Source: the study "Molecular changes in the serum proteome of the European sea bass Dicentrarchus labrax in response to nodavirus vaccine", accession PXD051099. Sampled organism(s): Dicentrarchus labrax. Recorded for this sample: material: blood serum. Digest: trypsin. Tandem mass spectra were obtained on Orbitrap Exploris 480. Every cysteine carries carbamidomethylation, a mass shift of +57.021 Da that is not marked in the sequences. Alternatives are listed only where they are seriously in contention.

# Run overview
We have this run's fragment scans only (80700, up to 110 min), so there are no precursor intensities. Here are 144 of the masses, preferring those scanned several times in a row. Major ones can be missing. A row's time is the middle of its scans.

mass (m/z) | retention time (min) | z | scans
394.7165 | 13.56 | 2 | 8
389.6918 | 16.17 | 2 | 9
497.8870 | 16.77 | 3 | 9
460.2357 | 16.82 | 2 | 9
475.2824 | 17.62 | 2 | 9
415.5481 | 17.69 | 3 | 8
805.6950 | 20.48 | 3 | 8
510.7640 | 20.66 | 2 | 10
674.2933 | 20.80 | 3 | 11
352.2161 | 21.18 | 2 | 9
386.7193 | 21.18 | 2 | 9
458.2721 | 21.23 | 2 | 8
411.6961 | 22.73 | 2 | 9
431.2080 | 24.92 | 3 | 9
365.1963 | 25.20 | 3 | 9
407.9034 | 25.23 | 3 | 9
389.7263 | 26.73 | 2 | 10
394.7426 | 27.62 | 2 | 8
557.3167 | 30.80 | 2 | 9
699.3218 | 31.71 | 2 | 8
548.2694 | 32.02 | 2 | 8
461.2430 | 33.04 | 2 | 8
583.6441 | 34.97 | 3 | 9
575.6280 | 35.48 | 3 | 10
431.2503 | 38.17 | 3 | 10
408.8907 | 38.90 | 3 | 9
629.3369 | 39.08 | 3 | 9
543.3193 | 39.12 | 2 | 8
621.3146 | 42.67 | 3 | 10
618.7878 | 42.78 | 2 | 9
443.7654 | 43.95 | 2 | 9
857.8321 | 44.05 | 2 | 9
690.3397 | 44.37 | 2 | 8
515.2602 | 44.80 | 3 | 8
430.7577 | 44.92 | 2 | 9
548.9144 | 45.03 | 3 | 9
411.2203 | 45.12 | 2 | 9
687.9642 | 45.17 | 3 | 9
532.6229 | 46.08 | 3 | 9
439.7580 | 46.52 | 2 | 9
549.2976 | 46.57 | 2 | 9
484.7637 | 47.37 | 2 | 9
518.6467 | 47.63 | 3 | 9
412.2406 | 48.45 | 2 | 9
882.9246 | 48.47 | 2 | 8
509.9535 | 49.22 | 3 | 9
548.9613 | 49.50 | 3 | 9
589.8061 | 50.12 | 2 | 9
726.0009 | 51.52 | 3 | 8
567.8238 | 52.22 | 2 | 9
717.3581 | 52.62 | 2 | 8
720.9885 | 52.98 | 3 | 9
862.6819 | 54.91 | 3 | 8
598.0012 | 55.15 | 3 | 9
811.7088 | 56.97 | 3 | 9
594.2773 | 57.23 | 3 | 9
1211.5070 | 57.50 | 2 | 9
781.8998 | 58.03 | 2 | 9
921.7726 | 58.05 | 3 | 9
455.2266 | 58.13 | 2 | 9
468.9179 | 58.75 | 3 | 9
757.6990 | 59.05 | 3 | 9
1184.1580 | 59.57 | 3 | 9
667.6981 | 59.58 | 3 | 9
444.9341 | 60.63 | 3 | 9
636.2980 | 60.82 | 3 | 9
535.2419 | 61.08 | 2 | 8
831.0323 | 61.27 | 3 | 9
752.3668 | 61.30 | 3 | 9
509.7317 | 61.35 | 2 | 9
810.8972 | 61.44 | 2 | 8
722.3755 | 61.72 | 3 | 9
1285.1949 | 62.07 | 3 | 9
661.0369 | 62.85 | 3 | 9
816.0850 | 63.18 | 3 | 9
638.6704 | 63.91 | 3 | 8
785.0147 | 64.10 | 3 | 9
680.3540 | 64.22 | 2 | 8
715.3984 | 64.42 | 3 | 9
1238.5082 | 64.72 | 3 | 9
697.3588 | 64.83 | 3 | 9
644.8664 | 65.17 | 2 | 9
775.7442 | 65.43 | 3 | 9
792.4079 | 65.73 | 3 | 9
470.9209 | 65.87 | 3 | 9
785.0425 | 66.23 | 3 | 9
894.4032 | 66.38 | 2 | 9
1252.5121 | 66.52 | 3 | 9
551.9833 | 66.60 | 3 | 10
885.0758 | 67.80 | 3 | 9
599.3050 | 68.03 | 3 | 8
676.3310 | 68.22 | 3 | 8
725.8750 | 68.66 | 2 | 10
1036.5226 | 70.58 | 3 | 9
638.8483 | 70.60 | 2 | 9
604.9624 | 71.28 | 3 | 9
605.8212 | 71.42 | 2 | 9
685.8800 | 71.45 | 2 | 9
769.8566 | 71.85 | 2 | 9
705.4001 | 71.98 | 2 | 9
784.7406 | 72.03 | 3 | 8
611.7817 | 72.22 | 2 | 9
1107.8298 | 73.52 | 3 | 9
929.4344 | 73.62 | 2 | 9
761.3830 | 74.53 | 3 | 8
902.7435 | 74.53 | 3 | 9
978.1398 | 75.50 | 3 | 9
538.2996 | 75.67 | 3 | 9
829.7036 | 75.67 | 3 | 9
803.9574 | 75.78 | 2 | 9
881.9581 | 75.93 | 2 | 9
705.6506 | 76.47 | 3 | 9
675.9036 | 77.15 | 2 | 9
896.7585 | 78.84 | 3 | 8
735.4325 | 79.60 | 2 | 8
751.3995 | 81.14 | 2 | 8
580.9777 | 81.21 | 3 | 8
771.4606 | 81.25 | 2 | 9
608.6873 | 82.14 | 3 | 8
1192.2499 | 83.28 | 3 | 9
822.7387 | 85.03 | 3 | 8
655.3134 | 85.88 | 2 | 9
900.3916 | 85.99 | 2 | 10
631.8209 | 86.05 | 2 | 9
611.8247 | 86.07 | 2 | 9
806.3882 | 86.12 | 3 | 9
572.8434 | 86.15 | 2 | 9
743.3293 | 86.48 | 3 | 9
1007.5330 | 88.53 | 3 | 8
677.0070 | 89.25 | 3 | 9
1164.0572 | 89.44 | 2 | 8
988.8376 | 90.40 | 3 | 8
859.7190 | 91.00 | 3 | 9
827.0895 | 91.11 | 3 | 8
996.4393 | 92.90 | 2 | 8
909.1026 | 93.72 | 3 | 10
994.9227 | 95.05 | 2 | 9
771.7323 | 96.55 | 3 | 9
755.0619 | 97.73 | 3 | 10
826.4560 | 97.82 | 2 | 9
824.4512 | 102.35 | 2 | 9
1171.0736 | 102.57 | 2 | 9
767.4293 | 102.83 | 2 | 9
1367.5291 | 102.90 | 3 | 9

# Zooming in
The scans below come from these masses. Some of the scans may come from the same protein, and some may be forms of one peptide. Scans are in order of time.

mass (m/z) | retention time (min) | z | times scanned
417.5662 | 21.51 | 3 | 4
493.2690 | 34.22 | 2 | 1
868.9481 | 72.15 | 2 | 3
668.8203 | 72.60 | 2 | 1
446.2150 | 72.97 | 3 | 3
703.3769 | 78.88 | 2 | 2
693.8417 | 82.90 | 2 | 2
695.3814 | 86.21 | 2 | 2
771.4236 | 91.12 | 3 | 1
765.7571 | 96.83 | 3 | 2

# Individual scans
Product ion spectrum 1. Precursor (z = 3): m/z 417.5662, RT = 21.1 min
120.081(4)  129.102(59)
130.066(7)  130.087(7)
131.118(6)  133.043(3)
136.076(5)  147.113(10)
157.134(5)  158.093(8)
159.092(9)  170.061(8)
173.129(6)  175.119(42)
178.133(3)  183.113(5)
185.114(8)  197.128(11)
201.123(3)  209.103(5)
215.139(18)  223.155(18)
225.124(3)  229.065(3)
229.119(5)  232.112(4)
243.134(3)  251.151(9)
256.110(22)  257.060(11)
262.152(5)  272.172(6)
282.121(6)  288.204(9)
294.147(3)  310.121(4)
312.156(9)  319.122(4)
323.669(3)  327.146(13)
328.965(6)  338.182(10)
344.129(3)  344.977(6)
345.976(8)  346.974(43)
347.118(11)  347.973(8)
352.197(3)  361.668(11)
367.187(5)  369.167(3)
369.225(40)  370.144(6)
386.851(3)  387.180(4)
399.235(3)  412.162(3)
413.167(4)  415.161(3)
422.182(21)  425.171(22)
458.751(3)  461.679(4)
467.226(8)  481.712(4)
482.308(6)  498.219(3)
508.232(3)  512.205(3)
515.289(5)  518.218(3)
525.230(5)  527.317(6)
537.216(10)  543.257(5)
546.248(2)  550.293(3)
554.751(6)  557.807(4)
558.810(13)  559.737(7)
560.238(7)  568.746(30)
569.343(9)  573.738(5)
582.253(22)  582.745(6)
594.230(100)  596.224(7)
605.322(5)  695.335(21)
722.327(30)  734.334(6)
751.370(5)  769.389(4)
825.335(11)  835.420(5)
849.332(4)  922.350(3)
Best match: HKIDTSSLPPR
Assignment confidence: 90%
Assigned peaks:
158.093	y1-NH3
175.119	y1
185.114	y3²⁺
272.172	y2
352.197	y3-NH3
369.225	y3
482.308	y4
569.343	y5
751.370	b7-H2O
769.389	b7

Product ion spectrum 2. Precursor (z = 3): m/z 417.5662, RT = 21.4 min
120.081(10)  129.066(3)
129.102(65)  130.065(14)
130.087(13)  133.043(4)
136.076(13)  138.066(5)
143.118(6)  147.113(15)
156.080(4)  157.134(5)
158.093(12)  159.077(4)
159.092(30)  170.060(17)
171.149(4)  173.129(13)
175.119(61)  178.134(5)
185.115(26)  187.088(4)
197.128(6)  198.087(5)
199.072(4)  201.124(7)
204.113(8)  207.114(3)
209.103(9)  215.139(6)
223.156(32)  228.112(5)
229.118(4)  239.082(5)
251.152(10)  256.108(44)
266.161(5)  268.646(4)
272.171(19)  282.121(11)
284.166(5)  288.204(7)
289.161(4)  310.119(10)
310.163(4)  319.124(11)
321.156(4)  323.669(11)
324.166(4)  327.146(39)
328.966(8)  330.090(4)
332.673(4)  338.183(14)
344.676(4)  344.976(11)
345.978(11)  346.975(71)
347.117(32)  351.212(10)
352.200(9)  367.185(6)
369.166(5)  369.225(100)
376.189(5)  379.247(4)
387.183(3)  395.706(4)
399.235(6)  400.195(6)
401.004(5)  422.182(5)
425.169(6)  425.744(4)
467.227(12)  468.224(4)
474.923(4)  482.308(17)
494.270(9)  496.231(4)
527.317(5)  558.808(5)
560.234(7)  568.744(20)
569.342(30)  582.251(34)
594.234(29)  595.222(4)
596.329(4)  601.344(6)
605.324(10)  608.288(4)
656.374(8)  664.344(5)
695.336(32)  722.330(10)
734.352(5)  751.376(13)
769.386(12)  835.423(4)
The same precursor as scan 1 and at about the same time. Shared peaks include scan 1's b7, y1, y2, y3, y3²⁺, y4 and y5.
Best match: HKIDTSSLPPR
Assignment confidence: 99%
Assigned peaks:
158.093	y1-NH3
175.119	y1
185.115	y3²⁺
266.161	b2
272.171	y2
289.161	b5-H2O²⁺
332.673	b6-H2O²⁺
351.212	y3-H2O
352.200	y3-NH3
369.225	y3
376.189	b7-H2O²⁺
379.247	b3
482.308	y4
494.270	b4
569.342	y5
656.374	y6
664.344	b6-H2O
751.376	b7-H2O
769.386	b7

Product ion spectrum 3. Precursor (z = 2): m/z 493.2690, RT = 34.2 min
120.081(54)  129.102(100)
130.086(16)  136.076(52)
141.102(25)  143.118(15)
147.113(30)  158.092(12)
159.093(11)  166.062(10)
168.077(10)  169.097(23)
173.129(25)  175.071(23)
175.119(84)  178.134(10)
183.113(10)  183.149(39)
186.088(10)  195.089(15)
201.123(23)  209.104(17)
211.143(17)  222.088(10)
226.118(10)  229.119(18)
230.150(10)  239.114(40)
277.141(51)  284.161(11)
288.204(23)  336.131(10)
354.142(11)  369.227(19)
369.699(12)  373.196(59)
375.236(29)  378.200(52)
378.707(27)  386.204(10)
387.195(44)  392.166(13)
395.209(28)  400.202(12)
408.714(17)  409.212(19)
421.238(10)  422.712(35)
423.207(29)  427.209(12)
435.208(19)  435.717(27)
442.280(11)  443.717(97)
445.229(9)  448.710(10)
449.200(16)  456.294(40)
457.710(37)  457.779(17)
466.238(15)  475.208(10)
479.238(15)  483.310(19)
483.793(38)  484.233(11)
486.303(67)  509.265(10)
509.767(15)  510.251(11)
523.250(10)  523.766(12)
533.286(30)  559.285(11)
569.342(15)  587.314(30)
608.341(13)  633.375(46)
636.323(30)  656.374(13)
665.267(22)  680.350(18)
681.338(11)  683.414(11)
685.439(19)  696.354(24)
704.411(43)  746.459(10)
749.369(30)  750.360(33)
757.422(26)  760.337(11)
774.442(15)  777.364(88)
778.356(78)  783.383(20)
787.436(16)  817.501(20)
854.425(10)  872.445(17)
Against scan 1, the neutral mass is about 265.15 Da lighter. Recurring here: that scan's y1, y3 and y5.
Best match: IDTSSLPPR
Assignment confidence: 90%
Assigned peaks:
158.092	y1-NH3
175.119	y1
201.123	a2
229.119	b2
369.227	y3
569.342	y5
656.374	y6
696.354	b7-H2O
757.422	y7
872.445	y8

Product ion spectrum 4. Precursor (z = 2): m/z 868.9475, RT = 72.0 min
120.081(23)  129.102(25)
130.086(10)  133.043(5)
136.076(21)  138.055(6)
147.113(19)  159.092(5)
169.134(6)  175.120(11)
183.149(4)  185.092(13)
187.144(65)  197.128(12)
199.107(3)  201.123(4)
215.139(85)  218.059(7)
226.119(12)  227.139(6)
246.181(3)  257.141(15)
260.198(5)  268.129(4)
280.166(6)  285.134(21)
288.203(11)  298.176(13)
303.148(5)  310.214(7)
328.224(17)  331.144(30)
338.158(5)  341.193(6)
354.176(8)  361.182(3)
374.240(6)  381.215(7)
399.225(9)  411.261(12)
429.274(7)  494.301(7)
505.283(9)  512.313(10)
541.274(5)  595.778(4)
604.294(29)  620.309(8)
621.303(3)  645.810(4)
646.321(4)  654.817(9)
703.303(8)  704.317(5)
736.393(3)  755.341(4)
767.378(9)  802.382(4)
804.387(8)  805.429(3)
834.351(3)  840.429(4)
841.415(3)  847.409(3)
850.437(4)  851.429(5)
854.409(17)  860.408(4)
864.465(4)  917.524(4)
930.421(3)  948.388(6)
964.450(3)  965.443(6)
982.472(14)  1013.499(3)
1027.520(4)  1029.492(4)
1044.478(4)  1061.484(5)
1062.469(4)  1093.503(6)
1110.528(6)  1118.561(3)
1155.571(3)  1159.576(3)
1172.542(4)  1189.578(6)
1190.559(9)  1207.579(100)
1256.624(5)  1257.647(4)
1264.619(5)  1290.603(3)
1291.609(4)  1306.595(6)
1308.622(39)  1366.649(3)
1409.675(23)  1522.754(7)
Best match: TLLTTPQQSFDMNLK
Assignment confidence: 99%
Assigned peaks:
120.081	Imm-F
129.102	y1-H2O
130.086	y1-NH3
147.113	y1
187.144	a2
197.128	b2-H2O
199.107	int TP
215.139	b2
226.119	int PQ
260.198	y2
310.214	b3-H2O
328.224	b3
354.176	int PQQ
374.240	y3
411.261	b4-H2O
429.274	b4
505.283	y4
512.313	b5-H2O
595.778	y10-NH3²⁺
604.294	y10²⁺
620.309	y5
645.810	y11-H2O²⁺
654.817	y11²⁺
703.303	int PQQSFD
767.378	y6
854.409	y7
964.450	y8-H2O
965.443	y8-NH3
982.472	y8
1093.503	y9-NH3
1110.528	y9
1189.578	y10-H2O
1190.559	y10-NH3
1207.579	y10
1291.609	y11-NH3
1308.622	y11
1409.675	y12
1522.754	y13

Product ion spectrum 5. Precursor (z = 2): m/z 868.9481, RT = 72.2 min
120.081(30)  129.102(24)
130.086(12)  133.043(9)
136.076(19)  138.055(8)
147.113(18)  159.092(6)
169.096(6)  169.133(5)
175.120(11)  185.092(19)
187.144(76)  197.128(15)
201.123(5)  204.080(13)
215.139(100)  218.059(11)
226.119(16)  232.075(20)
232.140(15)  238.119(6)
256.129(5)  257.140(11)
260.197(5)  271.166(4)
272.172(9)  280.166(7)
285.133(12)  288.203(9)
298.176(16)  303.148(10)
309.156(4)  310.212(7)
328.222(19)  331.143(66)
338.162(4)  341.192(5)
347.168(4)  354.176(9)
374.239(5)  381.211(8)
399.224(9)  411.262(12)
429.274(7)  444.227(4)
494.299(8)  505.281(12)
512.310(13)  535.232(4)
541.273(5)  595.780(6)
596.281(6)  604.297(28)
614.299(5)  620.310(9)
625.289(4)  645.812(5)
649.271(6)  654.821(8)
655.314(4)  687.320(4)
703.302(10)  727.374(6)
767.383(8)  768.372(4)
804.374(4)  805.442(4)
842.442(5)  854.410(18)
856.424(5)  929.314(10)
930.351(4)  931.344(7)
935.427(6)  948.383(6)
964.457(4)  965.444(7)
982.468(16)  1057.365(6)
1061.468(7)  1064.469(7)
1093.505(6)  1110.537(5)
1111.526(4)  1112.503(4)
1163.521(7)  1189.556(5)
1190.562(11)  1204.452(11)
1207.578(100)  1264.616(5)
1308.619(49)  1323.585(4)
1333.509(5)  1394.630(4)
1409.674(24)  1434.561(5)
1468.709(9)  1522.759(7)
The same precursor as scan 4 and at about the same time. The peaks in common include that scan's y8, y9, y10, y10²⁺, y11, y11²⁺, y12 and y13.
Best match: TLLTTPQQSFDMNLK
Assignment confidence: 99%
Assigned peaks:
120.081	Imm-F
129.102	y1-H2O
130.086	y1-NH3
147.113	y1
187.144	a2
197.128	b2-H2O
215.139	b2
226.119	int PQ
260.197	y2
310.212	b3-H2O
328.222	b3
354.176	int PQQ
374.239	y3
411.262	b4-H2O
429.274	b4
505.281	y4
512.310	b5-H2O
595.780	y10-NH3²⁺
596.281	y10-NH3²⁺+i
604.297	y10²⁺
620.310	y5
645.812	y11-H2O²⁺
654.821	y11²⁺
703.302	int PQQSFD
767.383	y6
854.410	y7
964.457	y8-H2O
965.444	y8-NH3
982.468	y8
1093.505	y9-NH3
1110.537	y9
1189.556	y10-H2O
1190.562	y10-NH3
1207.578	y10
1308.619	y11
1409.674	y12
1522.759	y13

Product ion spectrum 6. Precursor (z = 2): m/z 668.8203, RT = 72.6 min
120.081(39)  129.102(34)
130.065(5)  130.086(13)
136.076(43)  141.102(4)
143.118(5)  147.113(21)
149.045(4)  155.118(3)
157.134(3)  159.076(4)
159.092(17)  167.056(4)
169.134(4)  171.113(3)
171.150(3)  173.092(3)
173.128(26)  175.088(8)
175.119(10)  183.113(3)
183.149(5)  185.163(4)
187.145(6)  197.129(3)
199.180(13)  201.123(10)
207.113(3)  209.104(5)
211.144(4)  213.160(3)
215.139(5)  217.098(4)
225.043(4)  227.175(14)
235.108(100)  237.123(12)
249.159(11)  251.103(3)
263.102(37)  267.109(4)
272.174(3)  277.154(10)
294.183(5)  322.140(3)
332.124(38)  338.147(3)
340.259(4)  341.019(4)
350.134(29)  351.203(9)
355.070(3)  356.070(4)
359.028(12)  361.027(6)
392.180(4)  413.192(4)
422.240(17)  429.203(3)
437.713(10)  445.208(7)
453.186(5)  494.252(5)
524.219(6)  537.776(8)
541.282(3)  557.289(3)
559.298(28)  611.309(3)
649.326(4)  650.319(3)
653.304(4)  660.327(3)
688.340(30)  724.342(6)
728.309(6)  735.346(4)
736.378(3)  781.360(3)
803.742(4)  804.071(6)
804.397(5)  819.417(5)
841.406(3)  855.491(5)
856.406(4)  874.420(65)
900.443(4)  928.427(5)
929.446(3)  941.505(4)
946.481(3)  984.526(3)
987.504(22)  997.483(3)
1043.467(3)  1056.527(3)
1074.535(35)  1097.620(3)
Best match: DFSLWEHAGFK
Assignment confidence: 99%
Assigned peaks:
120.081	Imm-F
129.102	y1-H2O
130.086	y1-NH3
147.113	y1
159.092	Imm-W
173.128	int SL-CO
183.113	int SL-H2O
201.123	int SL
209.104	int HA
235.108	a2
263.102	b2
267.109	int EH
277.154	y2-NH3
294.183	y2
322.140	a3
332.124	b3-H2O
338.147	int EHA
350.134	b3
351.203	y3
413.192	int HAGF
422.240	y4
429.203	y7-NH3²⁺
437.713	y7²⁺
445.208	b4-H2O
453.186	int WEH
494.252	y8²⁺
537.776	y9²⁺
559.298	y5
611.309	y10²⁺
688.340	y6
856.406	y7-H2O
874.420	y7
987.504	y8
1043.467	b9
1056.527	y9-H2O
1074.535	y9

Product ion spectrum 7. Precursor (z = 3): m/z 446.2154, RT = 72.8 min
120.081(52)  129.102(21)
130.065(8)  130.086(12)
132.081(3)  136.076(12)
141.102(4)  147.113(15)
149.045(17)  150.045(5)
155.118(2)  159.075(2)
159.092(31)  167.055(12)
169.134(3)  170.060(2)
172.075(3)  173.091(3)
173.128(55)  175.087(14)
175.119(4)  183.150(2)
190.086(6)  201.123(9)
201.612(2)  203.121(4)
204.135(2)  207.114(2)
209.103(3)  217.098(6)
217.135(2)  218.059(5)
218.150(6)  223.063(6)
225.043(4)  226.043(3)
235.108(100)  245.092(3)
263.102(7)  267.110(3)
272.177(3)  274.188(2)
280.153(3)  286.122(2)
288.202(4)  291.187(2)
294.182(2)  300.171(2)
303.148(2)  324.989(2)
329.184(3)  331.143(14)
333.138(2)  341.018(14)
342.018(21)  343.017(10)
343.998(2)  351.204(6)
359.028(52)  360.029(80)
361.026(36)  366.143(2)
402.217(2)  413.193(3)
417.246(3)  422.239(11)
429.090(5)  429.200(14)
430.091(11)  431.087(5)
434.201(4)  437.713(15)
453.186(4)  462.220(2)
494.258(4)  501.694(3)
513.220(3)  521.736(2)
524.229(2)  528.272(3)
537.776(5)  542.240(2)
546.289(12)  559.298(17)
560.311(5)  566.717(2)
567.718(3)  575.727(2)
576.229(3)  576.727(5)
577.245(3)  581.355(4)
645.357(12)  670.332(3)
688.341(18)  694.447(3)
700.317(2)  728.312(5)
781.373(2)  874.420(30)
Same neutral mass as scan 6, in a different charge state and at about the same time. Shared peaks include scan 6's y3, y4, y5, y6, y7, y7²⁺, y8²⁺ and y9²⁺.
Best match: DFSLWEHAGFK
Assignment confidence: 99%
Assigned peaks:
120.081	Imm-F
129.102	y1-H2O
130.086	y1-NH3
147.113	y1
159.092	Imm-W
235.108	a2
245.092	b2-H2O
263.102	b2
280.153	y5²⁺
294.182	y2
351.204	y3
413.193	int HAGF
422.239	y4
429.200	y7-NH3²⁺
437.713	y7²⁺
453.186	int WEH
494.258	y8²⁺
524.229	int WEHA
537.776	y9²⁺
559.298	y5
670.332	y6-H2O
688.341	y6
874.420	y7

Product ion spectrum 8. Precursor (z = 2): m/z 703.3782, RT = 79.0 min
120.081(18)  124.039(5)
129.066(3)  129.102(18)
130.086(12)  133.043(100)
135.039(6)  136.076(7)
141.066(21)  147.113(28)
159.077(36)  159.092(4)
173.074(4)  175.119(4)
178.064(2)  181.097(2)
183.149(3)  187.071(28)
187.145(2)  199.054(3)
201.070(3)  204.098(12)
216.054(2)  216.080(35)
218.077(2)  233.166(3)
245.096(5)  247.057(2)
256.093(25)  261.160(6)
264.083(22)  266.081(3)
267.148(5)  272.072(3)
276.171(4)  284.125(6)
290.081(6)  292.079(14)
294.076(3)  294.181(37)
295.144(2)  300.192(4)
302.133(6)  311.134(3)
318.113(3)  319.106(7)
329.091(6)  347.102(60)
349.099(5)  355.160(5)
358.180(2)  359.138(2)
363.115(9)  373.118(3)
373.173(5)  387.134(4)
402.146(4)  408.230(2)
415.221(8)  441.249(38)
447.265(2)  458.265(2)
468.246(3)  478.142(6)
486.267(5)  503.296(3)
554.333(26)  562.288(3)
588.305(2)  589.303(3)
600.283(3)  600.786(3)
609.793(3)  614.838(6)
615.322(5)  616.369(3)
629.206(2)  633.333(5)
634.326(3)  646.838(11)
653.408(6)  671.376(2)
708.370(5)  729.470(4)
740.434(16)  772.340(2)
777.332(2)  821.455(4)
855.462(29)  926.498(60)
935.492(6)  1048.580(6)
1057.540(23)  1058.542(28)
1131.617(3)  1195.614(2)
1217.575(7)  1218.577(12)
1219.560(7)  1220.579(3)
Best match: IPM(ox)LNIEVSAFR
Assignment confidence: 90%
Assigned peaks:
120.081	Imm-F
175.119	y1
183.149	a2
358.180	b3
468.246	y8²⁺
589.303	y10-H2O²⁺
614.838	y11-CH4SO²⁺
646.838	y11²⁺
671.376	precursor-CH4SO²⁺
708.370	y6
821.455	y7
926.498	b8
935.492	y8
1048.580	y9
1131.617	y10-CH4SO
1195.614	y10
Apparently also in the isolation window: GECMADSVLFFK, charge 2, m/z 702.32; its peaks: y1 147.113, b2 187.071, y2 294.181, b3 347.102, y3 441.249, b4 478.142, y4 554.333, y6 740.434, y7 855.462, y9 1057.540, y10 1217.575

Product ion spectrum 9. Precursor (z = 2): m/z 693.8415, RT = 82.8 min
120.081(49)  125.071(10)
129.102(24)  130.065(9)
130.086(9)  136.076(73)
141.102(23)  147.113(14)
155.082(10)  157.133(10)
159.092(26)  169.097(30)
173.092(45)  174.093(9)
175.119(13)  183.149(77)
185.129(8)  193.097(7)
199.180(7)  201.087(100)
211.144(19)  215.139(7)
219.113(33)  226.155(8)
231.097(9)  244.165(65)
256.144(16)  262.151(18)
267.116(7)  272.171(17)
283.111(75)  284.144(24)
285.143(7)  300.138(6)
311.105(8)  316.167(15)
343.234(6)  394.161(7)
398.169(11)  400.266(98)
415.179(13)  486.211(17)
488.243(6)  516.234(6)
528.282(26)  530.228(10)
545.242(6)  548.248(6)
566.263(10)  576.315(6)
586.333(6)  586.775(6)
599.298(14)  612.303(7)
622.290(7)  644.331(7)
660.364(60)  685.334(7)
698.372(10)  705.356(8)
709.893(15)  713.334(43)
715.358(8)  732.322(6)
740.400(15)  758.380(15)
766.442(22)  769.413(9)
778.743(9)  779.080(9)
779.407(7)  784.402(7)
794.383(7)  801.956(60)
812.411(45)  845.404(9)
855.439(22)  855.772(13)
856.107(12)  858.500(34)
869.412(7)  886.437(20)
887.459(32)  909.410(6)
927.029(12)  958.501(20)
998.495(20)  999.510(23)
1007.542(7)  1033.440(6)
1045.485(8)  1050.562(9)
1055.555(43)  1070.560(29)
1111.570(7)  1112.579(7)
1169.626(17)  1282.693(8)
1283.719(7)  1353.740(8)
Best match: AEMPAFSYFVPK
Assignment confidence: 99%
Assigned peaks:
120.081	Imm-F
129.102	y1-H2O
130.086	y1-NH3
136.076	Imm-Y
147.113	y1
173.092	a2
201.087	b2
226.155	y2-H2O
244.165	y2
300.138	int MPA
316.167	int PAF
343.234	y3
398.169	int FSY
528.282	y9²⁺
545.242	int FSYF
566.263	int PAFSY
685.334	precursor-NH3²⁺
740.400	y6
887.459	y7
958.501	y8
1055.555	y9
Apparently also in the isolation window: M(ox)YPWMALVAIQNEDPRK, charge 3, m/z 693.34; its peaks: b2 311.105, y3 400.266, y5 644.331, y6 758.380, y7 886.437, y9 1070.560, y10 1169.626, y12 1353.740

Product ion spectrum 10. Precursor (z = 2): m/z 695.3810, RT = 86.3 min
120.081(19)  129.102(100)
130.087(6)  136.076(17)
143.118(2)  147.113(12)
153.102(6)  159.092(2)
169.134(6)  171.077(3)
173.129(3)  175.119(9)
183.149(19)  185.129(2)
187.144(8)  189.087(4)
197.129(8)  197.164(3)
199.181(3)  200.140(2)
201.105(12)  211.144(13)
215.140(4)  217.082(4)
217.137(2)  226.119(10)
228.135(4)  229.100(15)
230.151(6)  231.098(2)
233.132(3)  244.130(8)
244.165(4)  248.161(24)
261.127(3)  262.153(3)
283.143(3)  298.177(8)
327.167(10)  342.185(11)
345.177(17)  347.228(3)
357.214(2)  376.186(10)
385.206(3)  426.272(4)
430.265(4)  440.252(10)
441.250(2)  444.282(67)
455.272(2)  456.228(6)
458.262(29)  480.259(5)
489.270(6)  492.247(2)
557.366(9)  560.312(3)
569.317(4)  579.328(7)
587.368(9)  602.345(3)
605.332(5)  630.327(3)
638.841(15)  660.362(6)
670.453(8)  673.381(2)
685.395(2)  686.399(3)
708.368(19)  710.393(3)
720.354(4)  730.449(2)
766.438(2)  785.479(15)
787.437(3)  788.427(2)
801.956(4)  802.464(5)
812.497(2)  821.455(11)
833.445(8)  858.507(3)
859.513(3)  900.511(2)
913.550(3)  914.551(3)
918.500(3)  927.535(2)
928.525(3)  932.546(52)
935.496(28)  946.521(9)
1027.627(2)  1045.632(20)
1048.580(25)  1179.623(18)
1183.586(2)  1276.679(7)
Against scan 8, the neutral mass is about 15.99 Da lighter. The peaks in common include scan 8's y1, y6, y7, y8 and y9. Moved by the same mass, divided by the ion's charge: that scan's b3 to 342.185, y10 to 1179.623, y11²⁺ to 638.841.
Best match: IPMLNIEVSAFR
Assignment confidence: 99%
Assigned peaks:
120.081	Imm-F
175.119	y1
183.149	a2
211.144	b2
342.185	b3
455.272	b4
456.228	int PMLN
480.259	y4
569.317	b5
579.328	y5
630.327	y11-NH3²⁺
638.841	y11²⁺
708.368	y6
821.455	y7
935.496	y8
1048.580	y9
1179.623	y10
1276.679	y11

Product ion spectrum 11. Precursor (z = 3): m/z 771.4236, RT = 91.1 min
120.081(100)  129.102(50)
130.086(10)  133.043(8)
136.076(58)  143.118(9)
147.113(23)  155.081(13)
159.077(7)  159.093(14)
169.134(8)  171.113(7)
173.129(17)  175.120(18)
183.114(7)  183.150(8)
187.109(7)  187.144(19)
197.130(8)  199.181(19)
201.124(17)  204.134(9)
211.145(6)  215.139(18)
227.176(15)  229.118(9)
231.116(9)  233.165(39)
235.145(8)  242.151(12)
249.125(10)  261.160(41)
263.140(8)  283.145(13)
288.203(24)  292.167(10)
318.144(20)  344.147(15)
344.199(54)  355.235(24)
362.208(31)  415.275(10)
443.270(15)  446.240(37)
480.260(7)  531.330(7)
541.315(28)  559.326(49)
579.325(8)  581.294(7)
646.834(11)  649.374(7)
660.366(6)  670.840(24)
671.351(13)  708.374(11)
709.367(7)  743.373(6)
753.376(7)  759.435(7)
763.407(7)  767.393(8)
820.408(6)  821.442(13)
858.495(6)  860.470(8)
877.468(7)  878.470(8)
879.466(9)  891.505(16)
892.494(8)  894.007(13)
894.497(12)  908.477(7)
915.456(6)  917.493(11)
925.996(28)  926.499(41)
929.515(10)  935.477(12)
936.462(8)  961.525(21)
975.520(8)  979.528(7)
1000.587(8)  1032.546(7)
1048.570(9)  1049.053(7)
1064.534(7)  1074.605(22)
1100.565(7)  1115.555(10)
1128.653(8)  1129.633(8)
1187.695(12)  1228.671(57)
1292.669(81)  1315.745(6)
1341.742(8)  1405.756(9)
Best match: IFTVPGYKIPM(ox)LNIEVSAFR with an M+1 precursor
Assignment confidence: 95%
Assigned peaks:
120.081	Imm-F
136.076	Imm-Y
175.120	y1
233.165	a2
261.160	b2
318.144	int PGY
344.199	b3-H2O
362.208	b3
443.270	b4-H2O
446.240	int PGYK
480.260	y4
559.326	int PGYKI
579.325	y5
646.834	y11²⁺
708.374	y6
821.442	y7
877.468	y15²⁺
917.493	y8-H2O
925.996	y16²⁺
926.499	y16²⁺+i
935.477	y8
975.520	y17²⁺
1048.570	y9
1228.671	y11-CH4SO
1292.669	y11
1405.756	y12

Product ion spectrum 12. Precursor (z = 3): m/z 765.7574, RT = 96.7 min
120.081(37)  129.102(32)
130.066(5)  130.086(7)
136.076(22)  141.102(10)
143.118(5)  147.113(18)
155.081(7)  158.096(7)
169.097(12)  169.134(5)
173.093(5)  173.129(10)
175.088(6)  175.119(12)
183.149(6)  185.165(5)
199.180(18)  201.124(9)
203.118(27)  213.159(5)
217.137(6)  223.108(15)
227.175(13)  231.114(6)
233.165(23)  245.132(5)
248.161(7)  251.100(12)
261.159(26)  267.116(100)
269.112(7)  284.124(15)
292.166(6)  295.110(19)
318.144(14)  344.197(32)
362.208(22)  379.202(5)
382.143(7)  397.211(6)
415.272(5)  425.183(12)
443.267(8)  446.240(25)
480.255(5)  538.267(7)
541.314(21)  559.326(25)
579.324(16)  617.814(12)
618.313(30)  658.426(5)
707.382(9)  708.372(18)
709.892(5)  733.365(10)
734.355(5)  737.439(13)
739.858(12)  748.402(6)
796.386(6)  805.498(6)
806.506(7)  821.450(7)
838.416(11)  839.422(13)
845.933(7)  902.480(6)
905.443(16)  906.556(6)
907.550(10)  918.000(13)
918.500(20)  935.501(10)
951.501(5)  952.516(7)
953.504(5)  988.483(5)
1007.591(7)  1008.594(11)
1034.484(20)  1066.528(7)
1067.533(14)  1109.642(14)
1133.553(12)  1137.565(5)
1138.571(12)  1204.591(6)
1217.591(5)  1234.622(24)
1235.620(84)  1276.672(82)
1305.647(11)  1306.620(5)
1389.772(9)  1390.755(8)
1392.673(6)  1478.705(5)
Compared with scan 10, the neutral mass is about 905.50 Da heavier. The peaks in common include scan 10's y1, y4, y5, y6, y7, y8 and y11.
Best match: IFTVPGYKIPMLNIEVSAFR
Assignment confidence: 99%
Assigned peaks:
120.081	Imm-F
136.076	Imm-Y
175.119	y1
233.165	a2
261.159	b2
318.144	int PGY
344.197	b3-H2O
362.208	b3
443.267	b4-H2O
446.240	int PGYK
480.255	y4
559.326	int PGYKI
579.324	y5
708.372	y6
821.450	y7
918.000	y16²⁺
918.500	y16²⁺+i
935.501	y8
1276.672	y11
1389.772	y12
Apparently also in the isolation window: M(ox)FPADLMQSLMTK, charge 2, m/z 764.86; its peaks: y1 147.113, y2 248.161, b2 295.110, y3 379.202, y7 838.416, y8 951.501, y9 1066.528, y10 1137.565, y11 1234.622

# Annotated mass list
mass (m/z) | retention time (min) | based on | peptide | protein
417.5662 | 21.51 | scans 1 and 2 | HKIDTSSLPPR | apoba
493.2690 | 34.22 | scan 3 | IDTSSLPPR | apoba
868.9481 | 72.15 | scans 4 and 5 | TLLTTPQQSFDMNLK | apoba
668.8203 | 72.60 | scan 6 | DFSLWEHAGFK | apoba
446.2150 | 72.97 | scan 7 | DFSLWEHAGFK | apoba
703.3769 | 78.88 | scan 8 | IPM(ox)LNIEVSAFR | apoba
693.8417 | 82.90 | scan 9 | AEMPAFSYFVPK | apoba
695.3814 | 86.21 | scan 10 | IPMLNIEVSAFR | apoba
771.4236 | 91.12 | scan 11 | IFTVPGYKIPM(ox)LNIEVSAFR with an M+1 precursor | apoba
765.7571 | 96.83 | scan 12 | IFTVPGYKIPMLNIEVSAFR | apoba

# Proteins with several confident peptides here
- Scans 1, 2, 3, 4, 5, 6, 7, 8, 9, 10, 11 and 12: 7 peptides of Apolipoprotein Ba (apoba, A0A8C4DSJ0). These scans cover residues 3089-3114 and 3173-3215 of its 4412 residues.